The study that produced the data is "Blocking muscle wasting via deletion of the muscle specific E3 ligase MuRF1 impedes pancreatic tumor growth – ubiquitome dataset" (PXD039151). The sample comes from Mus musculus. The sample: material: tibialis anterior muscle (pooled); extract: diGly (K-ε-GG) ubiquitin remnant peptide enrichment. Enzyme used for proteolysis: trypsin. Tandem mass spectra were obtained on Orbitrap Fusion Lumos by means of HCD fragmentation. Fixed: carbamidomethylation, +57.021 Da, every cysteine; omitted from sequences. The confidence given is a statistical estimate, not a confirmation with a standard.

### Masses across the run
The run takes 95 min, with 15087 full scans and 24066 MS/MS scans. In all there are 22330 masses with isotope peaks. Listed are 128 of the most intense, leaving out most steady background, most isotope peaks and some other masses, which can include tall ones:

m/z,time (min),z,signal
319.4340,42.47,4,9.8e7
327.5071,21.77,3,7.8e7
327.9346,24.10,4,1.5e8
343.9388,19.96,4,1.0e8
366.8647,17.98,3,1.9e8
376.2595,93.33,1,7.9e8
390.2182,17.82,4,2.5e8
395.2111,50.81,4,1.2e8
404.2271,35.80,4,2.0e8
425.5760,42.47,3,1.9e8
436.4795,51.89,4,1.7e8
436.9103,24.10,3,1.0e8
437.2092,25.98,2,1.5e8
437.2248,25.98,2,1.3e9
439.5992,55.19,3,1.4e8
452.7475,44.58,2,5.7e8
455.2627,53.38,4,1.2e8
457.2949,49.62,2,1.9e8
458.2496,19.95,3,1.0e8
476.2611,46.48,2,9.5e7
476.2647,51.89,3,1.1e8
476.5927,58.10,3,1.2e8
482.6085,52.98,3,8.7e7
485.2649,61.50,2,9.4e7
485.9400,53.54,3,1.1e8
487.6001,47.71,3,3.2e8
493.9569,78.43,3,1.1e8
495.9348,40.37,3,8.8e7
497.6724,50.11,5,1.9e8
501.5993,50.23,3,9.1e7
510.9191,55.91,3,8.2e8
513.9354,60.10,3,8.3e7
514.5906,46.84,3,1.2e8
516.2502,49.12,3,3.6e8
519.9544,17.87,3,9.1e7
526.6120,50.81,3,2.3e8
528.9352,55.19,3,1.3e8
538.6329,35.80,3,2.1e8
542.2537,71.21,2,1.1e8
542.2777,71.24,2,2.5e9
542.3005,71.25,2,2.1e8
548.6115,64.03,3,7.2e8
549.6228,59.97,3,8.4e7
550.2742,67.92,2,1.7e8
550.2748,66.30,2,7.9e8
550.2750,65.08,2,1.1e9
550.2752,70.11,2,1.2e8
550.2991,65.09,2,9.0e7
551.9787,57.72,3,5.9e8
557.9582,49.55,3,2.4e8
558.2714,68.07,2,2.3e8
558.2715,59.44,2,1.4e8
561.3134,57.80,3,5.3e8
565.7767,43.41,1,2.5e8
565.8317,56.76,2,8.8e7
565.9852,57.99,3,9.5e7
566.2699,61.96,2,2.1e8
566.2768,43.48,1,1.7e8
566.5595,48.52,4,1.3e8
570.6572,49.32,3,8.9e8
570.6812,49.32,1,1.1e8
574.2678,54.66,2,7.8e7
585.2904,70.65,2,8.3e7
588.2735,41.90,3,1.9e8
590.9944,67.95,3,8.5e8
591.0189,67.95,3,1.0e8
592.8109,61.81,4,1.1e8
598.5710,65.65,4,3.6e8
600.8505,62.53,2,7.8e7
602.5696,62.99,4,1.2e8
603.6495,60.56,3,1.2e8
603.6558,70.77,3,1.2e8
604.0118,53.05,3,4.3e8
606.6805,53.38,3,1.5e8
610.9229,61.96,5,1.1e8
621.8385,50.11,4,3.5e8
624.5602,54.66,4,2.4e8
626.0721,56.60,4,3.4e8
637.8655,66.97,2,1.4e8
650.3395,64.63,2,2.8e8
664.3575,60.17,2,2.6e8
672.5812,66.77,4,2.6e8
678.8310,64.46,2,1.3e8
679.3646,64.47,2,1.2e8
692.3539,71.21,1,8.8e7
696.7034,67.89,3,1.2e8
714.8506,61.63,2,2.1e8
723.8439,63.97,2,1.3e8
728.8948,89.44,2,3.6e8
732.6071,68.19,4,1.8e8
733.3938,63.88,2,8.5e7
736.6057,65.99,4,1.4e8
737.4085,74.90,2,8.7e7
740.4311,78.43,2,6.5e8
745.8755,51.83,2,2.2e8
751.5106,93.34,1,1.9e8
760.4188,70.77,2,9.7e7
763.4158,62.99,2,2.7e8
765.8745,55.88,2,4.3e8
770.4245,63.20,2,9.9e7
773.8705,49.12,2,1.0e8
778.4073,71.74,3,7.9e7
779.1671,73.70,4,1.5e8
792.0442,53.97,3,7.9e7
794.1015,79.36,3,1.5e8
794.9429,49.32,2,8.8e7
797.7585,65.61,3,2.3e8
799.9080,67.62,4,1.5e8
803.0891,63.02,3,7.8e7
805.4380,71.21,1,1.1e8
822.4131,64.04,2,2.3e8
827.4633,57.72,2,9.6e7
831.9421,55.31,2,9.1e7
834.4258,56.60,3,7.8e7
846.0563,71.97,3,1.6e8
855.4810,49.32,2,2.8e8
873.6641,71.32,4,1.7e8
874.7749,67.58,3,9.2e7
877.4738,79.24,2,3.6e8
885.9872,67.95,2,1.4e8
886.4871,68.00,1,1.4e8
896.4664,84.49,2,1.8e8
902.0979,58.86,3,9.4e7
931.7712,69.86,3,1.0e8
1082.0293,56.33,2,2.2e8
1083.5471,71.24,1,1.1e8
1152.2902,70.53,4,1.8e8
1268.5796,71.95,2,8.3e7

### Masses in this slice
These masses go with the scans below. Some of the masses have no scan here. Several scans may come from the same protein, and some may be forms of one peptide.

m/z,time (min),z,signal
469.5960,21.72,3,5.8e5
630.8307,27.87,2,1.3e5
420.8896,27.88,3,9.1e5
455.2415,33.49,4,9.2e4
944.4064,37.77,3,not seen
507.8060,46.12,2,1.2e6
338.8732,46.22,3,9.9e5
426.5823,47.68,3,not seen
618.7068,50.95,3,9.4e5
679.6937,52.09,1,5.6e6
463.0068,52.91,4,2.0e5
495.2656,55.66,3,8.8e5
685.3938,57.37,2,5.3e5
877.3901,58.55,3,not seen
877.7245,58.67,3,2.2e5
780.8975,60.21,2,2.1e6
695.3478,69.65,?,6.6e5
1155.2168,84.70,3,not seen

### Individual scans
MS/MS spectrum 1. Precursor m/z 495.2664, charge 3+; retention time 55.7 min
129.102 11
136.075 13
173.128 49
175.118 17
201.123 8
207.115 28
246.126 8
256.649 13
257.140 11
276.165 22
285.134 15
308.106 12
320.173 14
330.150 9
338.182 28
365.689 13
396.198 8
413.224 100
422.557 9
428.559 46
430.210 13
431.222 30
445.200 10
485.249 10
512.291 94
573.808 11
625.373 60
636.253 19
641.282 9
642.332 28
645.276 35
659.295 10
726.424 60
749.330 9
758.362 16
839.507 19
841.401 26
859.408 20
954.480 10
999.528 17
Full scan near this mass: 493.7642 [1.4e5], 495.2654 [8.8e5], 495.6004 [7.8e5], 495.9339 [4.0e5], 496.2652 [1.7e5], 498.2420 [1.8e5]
What each peak is: 175.118 [y1 +R] | 276.165 [y2 +T] | 413.224 [y3 +H] | 207.115 [y3²⁺] | 512.291 [y4 +V] | 256.649 [y4²⁺] | 625.373 [y5 +L] | 726.424 [y6 +T] | 839.507 [y7 +I] | 999.528 [y8 +C] | 573.808 [y9²⁺ +F] | 642.332 [y10²⁺ +H] | 428.559 [y10³⁺] | 201.123 [b2 +SI] | 338.182 [b3 +H] | 485.249 [b4 +F] | 645.276 [b5 +C] | 758.362 [b6 +I] | 859.408 [b7 +T] | 430.210 [b7²⁺] | 396.198 [y3-NH3] | 320.173 [b3-H2O] | 841.401 [b7-H2O] | 954.480 [b8-H2O] | 173.128 [a2] | 257.140 [internal HF-CO] | 285.134 [internal HF] | 308.106 [internal FC]
ID: SIHFCITLVHTR
ID confidence: secure, 99%
Next best: none found

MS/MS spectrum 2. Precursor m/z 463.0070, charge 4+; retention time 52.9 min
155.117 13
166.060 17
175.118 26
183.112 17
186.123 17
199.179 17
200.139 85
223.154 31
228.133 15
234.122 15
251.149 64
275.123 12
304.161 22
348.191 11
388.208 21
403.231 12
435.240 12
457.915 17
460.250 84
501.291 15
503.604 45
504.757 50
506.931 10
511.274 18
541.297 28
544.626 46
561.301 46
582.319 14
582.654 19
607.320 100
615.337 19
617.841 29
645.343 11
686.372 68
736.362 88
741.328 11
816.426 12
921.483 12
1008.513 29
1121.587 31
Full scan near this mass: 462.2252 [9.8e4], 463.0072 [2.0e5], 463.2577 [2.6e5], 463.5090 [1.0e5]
What each peak is: 175.118 [y1 +R] | 304.161 [y2 +E] | 403.231 [y3 +V] | 460.250 [y4 +G] | 607.320 [y5 +F] | 736.362 [y6 +E] | 921.483 [y8 +GK] | 1008.513 [y9 +S] | 504.757 [y9²⁺] | 1121.587 [y10 +L] | 561.301 [y10²⁺] | 617.841 [y11²⁺ +I] | 686.372 [y12²⁺ +H] | 457.915 [y12³⁺] | 503.604 [y13³⁺ +H] | 541.297 [y14³⁺ +L] | 228.133 [b2 +NL] | 615.337 [b5 +LHH] | 200.139 [a2] | 186.123 [internal GK] | 223.154 [internal LH-CO] | 251.149 [internal LH] | 275.123 [internal HH] | 388.208 [internal LHH] | 501.291 [internal LLHH]
ID: NLLHHILSGKEFGVER
ID confidence: secure, 99%
Next best: none found

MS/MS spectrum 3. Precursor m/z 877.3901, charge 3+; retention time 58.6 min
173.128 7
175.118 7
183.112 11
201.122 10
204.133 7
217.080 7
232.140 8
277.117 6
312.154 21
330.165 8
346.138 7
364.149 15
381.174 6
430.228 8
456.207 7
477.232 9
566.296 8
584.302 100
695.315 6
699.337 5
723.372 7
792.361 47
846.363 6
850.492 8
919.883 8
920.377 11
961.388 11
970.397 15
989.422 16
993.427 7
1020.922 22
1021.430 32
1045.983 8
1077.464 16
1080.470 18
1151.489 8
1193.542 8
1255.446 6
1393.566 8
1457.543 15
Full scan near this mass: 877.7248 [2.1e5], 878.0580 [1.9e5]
What each peak is: 204.133 [y2 +GK] | 430.228 [y4 +PE] | 584.302 [y6 +PG] | 846.363 [y8 +M[Oxidation]D] | 993.427 [y9 +F] | 1080.470 [y10 +S] | 1193.542 [y11 +L] | 919.883 [y16²⁺] | 970.397 [y17²⁺ +T] | 1020.922 [y18²⁺ +T] | 1077.464 [y19²⁺ +L] | 201.122 [b2 +LS] | 330.165 [b3 +E] | 477.232 [b4 +F] | 566.296 [y6-H2O] | 961.388 [y17-H2O²⁺] | 183.112 [b2-H2O] | 312.154 [b3-H2O] | 173.128 [a2] | 217.080 [internal SE] | 277.117 [internal EF] | 346.138 [internal SEF-H2O] | 364.149 [internal SEF] | 381.174 [internal PGPE] | 920.377 [y16²⁺ iso1] | 1021.430 [y18²⁺ iso1]
ID: LSEFLTTSCCTHLSFM[Oxidation]DPGPEGK
ID confidence: secure, 99%
Next best: none found

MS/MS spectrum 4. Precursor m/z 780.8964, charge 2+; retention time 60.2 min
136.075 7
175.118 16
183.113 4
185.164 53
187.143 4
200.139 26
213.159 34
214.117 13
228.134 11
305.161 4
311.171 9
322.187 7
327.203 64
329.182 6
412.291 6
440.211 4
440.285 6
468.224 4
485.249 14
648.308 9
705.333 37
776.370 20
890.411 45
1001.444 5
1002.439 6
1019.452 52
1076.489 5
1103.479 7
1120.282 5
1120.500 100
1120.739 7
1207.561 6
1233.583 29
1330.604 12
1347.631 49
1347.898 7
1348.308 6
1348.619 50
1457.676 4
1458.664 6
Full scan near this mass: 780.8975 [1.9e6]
What each peak is: no assignments
ID: none found
Several fragments fit a peptide of similar m/z: IVNLTENAGYYFR [z=2] - 175.118 [y1] | 213.159 [b2] | 322.187 [y2] | 327.203 [b3] | 440.285 [b4] | 485.249 [y3] | 705.333 [y5] | 776.370 [y6] | 890.411 [y7] | 1019.452 [y8] | 1120.500 [y9] | 1233.583 [y10] | 1347.631 [y11]

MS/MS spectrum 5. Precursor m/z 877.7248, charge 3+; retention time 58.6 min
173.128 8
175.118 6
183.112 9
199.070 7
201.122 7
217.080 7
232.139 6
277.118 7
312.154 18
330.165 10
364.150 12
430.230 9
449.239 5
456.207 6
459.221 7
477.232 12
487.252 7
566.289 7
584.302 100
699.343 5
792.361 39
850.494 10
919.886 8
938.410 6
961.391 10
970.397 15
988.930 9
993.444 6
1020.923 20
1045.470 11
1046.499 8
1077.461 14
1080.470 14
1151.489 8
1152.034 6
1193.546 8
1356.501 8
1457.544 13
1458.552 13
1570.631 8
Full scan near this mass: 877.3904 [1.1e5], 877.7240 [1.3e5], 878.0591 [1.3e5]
What each peak is: 430.230 [y4] | 487.252 [y5 +G] | 584.302 [y6 +P] | 699.343 [y7 +D] | 993.444 [y9 +FM[Oxidation]] | 1080.470 [y10 +S] | 1193.546 [y11 +L] | 919.886 [y16²⁺] | 970.397 [y17²⁺ +T] | 1020.923 [y18²⁺ +T] | 1077.461 [y19²⁺ +L] | 201.122 [b2 +LS] | 330.165 [b3 +E] | 477.232 [b4 +F] | 566.289 [y6-H2O] | 961.391 [y17-H2O²⁺] | 988.930 [y18-CH4SO²⁺] | 1045.470 [y19-CH4SO²⁺] | 183.112 [b2-H2O] | 312.154 [b3-H2O] | 459.221 [b4-H2O] | 173.128 [a2] | 449.239 [a4] | 199.070 [internal SE-H2O] | 217.080 [internal SE] | 277.118 [internal EF] | 364.150 [internal SEF]
ID: LSEFLTTSCCTHLSFM[Oxidation]DPGPEGK with an M+1 precursor
ID confidence: secure, 99%
Next best: none found

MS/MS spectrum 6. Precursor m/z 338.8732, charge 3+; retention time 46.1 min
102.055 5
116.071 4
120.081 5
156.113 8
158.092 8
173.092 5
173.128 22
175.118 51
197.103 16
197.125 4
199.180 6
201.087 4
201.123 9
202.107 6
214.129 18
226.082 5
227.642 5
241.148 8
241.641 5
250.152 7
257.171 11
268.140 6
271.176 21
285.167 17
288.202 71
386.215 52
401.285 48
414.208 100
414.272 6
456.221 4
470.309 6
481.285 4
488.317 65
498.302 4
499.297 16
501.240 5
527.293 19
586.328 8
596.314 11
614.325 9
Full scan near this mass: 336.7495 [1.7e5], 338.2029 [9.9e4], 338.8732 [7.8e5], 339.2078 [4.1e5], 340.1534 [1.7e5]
What each peak is: 175.118 [y1 +R] | 288.202 [y2 +L] | 401.285 [y3 +L] | 488.317 [y4 +S] | 214.129 [b2 +GR] | 285.167 [b3 +A] | 414.208 [b4 +E] | 527.293 [b5 +L] | 614.325 [b6 +S] | 158.092 [y1-NH3] | 271.176 [y2-NH3] | 470.309 [y4-H2O] | 197.103 [b2-NH3] | 268.140 [b3-NH3] | 596.314 [b6-H2O] | 257.171 [a3] | 386.215 [a4] | 499.297 [a5] | 586.328 [a6] | 173.092 [internal AE-CO] | 173.128 [internal LS-CO] | 201.087 [internal AE] | 201.123 [internal LS] | 102.055 [immonium E]
ID: GRAELSLLR
ID confidence: secure, 99%
Next best: none found

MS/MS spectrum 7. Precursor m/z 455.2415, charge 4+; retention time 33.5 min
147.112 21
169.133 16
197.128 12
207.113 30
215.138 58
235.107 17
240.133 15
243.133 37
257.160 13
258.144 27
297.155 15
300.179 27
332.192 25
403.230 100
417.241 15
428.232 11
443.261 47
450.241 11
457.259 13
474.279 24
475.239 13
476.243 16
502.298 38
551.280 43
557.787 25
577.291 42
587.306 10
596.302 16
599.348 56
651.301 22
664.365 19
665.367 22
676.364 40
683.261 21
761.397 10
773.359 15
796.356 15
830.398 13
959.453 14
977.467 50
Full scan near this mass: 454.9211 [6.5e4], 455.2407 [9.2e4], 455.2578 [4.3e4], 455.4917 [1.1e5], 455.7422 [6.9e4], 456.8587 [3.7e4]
What each peak is: 147.112 [y1 +K] | 332.192 [y3 +GQ] | 403.230 [y4 +A] | 502.298 [y5 +V] | 599.348 [y6 +P] | 300.179 [y6²⁺] | 243.133 [b2 +IE] | 587.306 [b5 +SEK] | 257.160 [y2-H2O] | 258.144 [y2-NH3] | 215.138 [a2]
ID: IESEKGK[GG]DAFPVAGQK
ID confidence: favoured, 70%
Next best: IESEK[GG]GKDAFPVAGQK (outside chance, 20%)

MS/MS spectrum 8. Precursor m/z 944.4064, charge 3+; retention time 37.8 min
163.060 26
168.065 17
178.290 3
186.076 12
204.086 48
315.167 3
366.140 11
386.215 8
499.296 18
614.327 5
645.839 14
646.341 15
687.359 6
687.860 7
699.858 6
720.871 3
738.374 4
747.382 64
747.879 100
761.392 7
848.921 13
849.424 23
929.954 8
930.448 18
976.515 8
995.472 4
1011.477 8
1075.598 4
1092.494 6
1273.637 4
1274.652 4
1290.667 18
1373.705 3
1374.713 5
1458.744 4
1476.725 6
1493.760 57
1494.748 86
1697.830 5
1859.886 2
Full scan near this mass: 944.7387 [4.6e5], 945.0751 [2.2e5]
What each peak is: 386.215 [y3 +PNR] | 499.296 [y4 +L] | 614.327 [y5 +D] | 761.392 [y6 +F] | 976.515 [y8 +SK] | 1075.598 [y9 +V] | 315.167 [b3 +TNV] | 168.065 [HexNAc-2H2O oxonium] | 186.076 [HexNAc-H2O oxonium] | 204.086 [HexNAc oxonium] | 366.140 [HexHexNAc oxonium] | 645.839 [Y0²⁺] | 747.382 [Y1²⁺] | 848.921 [Y2²⁺] | 929.954 [Y3²⁺] | 1290.667 [Y0] | 1493.760 [Y1] | 646.341 [Y0²⁺ iso1] | 747.879 [Y1²⁺ iso1] | 849.424 [Y2²⁺ iso1]
ID: TN[Glycan:HexNAc2Hex7]VSKFDLPNR
ID confidence: probable, 90%
Next best: none found

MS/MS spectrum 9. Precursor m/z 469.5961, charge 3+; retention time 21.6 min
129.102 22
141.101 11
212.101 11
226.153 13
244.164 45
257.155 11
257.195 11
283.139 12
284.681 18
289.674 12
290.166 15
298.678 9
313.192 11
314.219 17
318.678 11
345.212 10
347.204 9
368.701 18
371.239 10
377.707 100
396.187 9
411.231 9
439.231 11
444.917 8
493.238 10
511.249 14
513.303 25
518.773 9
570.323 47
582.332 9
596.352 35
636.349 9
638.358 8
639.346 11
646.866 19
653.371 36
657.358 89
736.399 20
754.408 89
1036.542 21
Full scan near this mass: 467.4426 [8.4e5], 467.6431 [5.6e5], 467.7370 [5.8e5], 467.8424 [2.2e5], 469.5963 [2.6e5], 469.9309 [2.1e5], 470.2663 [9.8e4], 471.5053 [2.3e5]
What each peak is: 244.164 [y2 +PK] | 345.212 [y3 +T] | 513.303 [y5 +PA] | 257.155 [y5²⁺] | 570.323 [y6 +G] | 657.358 [y7 +S] | 754.408 [y8 +P] | 377.707 [y8²⁺] | 1036.542 [y11 +PNA] | 518.773 [y11²⁺] | 371.239 [b2 +KK[GG]] | 582.332 [b4 +PN] | 653.371 [b5 +A] | 129.102 [y1-H2O] | 226.153 [y2-H2O] | 639.346 [y7-H2O] | 736.399 [y8-H2O] | 368.701 [y8-H2O²⁺] | 636.349 [b5-NH3] | 318.678 [b5-NH3²⁺] | 439.231 [b8-NH3²⁺] | 212.101 [internal PN] | 283.139 [internal PNA] | 511.249 [internal PSGPAT]
ID: KK[GG]PNAPSGPATPK
ID confidence: favoured, 65%
Next best: K[GG]KPNAPSGPATPK (outside chance, 35%)

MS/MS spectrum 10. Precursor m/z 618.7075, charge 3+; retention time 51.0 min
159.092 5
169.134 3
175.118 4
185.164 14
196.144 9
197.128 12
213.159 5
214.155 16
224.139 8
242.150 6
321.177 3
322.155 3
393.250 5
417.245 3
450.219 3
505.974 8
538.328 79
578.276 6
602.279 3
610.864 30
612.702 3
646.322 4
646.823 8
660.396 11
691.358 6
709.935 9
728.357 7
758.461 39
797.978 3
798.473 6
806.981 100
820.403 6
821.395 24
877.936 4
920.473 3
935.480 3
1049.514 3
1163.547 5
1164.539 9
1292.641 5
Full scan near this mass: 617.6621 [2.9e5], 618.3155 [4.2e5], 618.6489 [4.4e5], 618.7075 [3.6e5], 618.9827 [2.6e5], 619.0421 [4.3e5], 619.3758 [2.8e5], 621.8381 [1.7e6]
What each peak is: 175.118 [y1 +R] | 610.864 [y10²⁺] | 660.396 [y11²⁺ +V] | 709.935 [y12²⁺ +V] | 758.461 [y13²⁺ +P] | 505.974 [y13³⁺] | 806.981 [y14²⁺ +P] | 538.328 [y14³⁺] | 242.150 [b2 +QL] | 797.978 [y14-H2O²⁺] | 798.473 [y14-NH3²⁺] | 224.139 [b2-H2O] | 214.155 [a2] | 612.702 [parent-H2O³⁺] | 169.134 [internal PV-CO] | 197.128 [internal PV] | 393.250 [internal PPVV]
ID: QLPPVVPVSK[GG]PGPLRR
ID confidence: probable, 90%
Next best: none found
Another precursor seems to contribute: VLWYKDEVEIQESSK [z=3] - 213.159 [b2] | 321.177 [y3] | 450.219 [y4] | 578.276 [y5] | 691.358 [y6] | 820.403 [y7] | 1163.547 [y10]

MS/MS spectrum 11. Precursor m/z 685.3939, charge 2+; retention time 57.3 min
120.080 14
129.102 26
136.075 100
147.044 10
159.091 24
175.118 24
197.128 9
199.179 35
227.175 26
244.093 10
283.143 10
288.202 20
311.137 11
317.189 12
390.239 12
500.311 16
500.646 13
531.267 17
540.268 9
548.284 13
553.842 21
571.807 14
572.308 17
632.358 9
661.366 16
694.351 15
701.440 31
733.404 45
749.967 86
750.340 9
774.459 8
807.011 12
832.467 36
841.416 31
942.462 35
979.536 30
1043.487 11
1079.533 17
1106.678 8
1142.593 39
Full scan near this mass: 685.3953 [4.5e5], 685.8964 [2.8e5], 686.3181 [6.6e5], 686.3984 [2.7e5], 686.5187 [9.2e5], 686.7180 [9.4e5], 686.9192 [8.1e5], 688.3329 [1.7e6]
What each peak is: no assignments
ID: no confident match

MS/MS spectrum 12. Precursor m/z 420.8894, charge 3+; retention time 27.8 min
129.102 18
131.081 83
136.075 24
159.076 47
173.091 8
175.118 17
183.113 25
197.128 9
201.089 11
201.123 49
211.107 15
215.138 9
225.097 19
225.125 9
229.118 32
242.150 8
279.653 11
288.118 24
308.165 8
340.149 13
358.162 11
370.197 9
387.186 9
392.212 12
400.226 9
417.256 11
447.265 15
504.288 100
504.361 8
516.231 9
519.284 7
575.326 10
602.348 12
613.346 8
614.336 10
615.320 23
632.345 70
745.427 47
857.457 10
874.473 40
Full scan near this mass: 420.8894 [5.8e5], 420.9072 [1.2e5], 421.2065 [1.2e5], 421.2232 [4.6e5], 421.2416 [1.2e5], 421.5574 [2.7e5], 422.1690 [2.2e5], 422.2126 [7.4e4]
What each peak is: 175.118 [y1 +R] | 417.256 [y2 +K[GG]] | 504.288 [y3 +S] | 632.345 [y4 +Q] | 745.427 [y5 +L] | 874.473 [y6 +E] | 159.076 [b2 +SA] | 288.118 [b3 +E] | 387.186 [b4 +V] | 516.231 [b5 +E] | 400.226 [y2-NH3] | 614.336 [y4-H2O] | 615.320 [y4-NH3] | 308.165 [y4-NH3²⁺] | 131.081 [a2] | 201.123 [internal EV-CO] | 211.107 [internal EV-H2O] | 229.118 [internal EV] | 242.150 [internal LQ] | 340.149 [internal EVE-H2O] | 358.162 [internal EVE]
ID: SAEVELQSK[GG]R
ID confidence: secure, 99%
Next best: none found

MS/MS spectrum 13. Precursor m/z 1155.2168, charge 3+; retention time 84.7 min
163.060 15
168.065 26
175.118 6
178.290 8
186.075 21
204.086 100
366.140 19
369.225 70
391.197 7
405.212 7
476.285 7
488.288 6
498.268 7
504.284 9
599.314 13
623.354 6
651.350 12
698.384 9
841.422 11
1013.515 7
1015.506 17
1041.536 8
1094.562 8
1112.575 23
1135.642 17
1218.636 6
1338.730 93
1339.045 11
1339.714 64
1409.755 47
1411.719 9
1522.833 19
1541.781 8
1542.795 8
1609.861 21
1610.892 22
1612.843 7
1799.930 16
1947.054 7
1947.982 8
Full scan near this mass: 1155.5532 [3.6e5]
What each peak is: no assignments
ID: no reliable match

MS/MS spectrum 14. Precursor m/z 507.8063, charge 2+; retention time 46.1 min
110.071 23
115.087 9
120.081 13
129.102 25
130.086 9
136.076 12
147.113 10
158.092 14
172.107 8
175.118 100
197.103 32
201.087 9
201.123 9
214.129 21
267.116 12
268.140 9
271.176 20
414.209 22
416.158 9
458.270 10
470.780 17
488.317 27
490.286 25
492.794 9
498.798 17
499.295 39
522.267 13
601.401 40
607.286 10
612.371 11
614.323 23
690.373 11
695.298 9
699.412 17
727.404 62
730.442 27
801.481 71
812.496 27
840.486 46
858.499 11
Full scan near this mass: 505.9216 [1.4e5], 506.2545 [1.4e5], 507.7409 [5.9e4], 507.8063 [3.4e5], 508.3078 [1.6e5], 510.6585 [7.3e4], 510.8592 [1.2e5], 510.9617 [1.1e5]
The same neutral mass as scan 6, at another charge and at about the same time. The peaks in common include scan 6's b2, b4, b6, y1 and y4.
What each peak is: 175.118 [y1 +R] | 488.317 [y4 +SLL] | 601.401 [y5 +L] | 730.442 [y6 +E] | 801.481 [y7 +A] | 214.129 [b2 +GR] | 414.209 [b4 +AE] | 614.323 [b6 +LS] | 727.404 [b7 +L] | 840.486 [b8 +L] | 158.092 [y1-NH3] | 271.176 [y2-NH3] | 470.780 [y8-NH3²⁺] | 197.103 [b2-NH3] | 268.140 [b3-NH3] | 699.412 [a7] | 812.496 [a8] | 498.798 [parent-H2O²⁺] | 499.295 [parent-NH3²⁺] | 201.087 [internal AE] | 201.123 [internal LS]
ID: GRAELSLLR
ID confidence: secure, 99%
Next best: none found

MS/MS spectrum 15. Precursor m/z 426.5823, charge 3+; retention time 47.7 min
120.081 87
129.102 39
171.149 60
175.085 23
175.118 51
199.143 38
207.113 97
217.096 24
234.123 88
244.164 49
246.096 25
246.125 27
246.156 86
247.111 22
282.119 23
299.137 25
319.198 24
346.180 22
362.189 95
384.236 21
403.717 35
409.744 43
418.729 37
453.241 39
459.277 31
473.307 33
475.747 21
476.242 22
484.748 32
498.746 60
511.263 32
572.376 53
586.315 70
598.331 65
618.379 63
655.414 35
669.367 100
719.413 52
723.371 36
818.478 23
What each peak is: 244.164 [y2 +PK] | 473.307 [y4 +TK] | 572.376 [y5 +V] | 719.413 [y6 +M[Oxidation]] | 818.478 [y7 +V] | 409.744 [y7²⁺] | 459.277 [y8²⁺ +V] | 129.102 [y1-H2O] | 655.414 [y6-CH4SO] | 234.123 [a2] | 346.180 [internal VVM[Oxidation]] | 120.081 [immonium F]
ID: NFVVVM[Oxidation]VTKPK
ID confidence: secure, 99%
Next best: none found

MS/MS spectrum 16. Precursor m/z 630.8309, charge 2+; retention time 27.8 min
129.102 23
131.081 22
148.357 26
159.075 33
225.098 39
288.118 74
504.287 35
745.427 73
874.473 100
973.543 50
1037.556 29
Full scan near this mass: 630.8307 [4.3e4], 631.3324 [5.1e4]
The same neutral mass as scan 12, at another charge and at about the same time. The peaks in common include that scan's b2, b3, y3, y5 and y6.
What each peak is: 504.287 [y3 +SK[GG]R] | 745.427 [y5 +LQ] | 874.473 [y6 +E] | 973.543 [y7 +V] | 159.075 [b2 +SA] | 288.118 [b3 +E] | 131.081 [a2]
ID: SAEVELQSK[GG]R
ID confidence: secure, 99%
Next best: none found

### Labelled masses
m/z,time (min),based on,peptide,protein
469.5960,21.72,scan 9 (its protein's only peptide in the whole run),KK[GG]PNAPSGPATPK (site uncertain),Cavin1 (rests on one peptide)
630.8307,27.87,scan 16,SAEVELQSK[GG]R,Plec
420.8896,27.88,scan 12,SAEVELQSK[GG]R,Plec
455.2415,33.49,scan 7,IESEKGK[GG]DAFPVAGQK (site uncertain),Rad23b
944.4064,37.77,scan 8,TN[Glycan:HexNAc2Hex7]VSKFDLPNR,Srl
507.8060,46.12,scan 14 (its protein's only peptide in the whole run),GRAELSLLR,Tapt1 (rests on one peptide)
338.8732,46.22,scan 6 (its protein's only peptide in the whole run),GRAELSLLR,Tapt1 (rests on one peptide)
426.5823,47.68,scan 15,NFVVVM[Oxidation]VTKPK,Rad23b
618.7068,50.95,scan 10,QLPPVVPVSK[GG]PGPLRR,Tcap
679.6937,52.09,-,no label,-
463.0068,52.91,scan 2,NLLHHILSGKEFGVER,Phka1
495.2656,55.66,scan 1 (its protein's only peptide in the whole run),SIHFCITLVHTR,Sgpl1 (rests on one peptide)
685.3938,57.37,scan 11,no label,-
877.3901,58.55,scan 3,LSEFLTTSCCTHLSFM[Oxidation]DPGPEGK,Phka1
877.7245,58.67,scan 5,LSEFLTTSCCTHLSFM[Oxidation]DPGPEGK with an M+1 precursor,Phka1
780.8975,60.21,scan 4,no label,-
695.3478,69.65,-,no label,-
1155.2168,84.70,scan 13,no label,-

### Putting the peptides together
- Scans 2, 3 and 5: 2 peptides of Phosphorylase b kinase regulatory subunit alpha, skeletal muscle isoform (Phka1, P18826). These scans cover residues 604-626 and 957-972 of its 1241 residues.
- Scans 7 and 15: 2 peptides of UV excision repair protein RAD23 homolog B (Rad23b, P54728). These scans cover residues 30-45 and 68-78 of its 416 residues.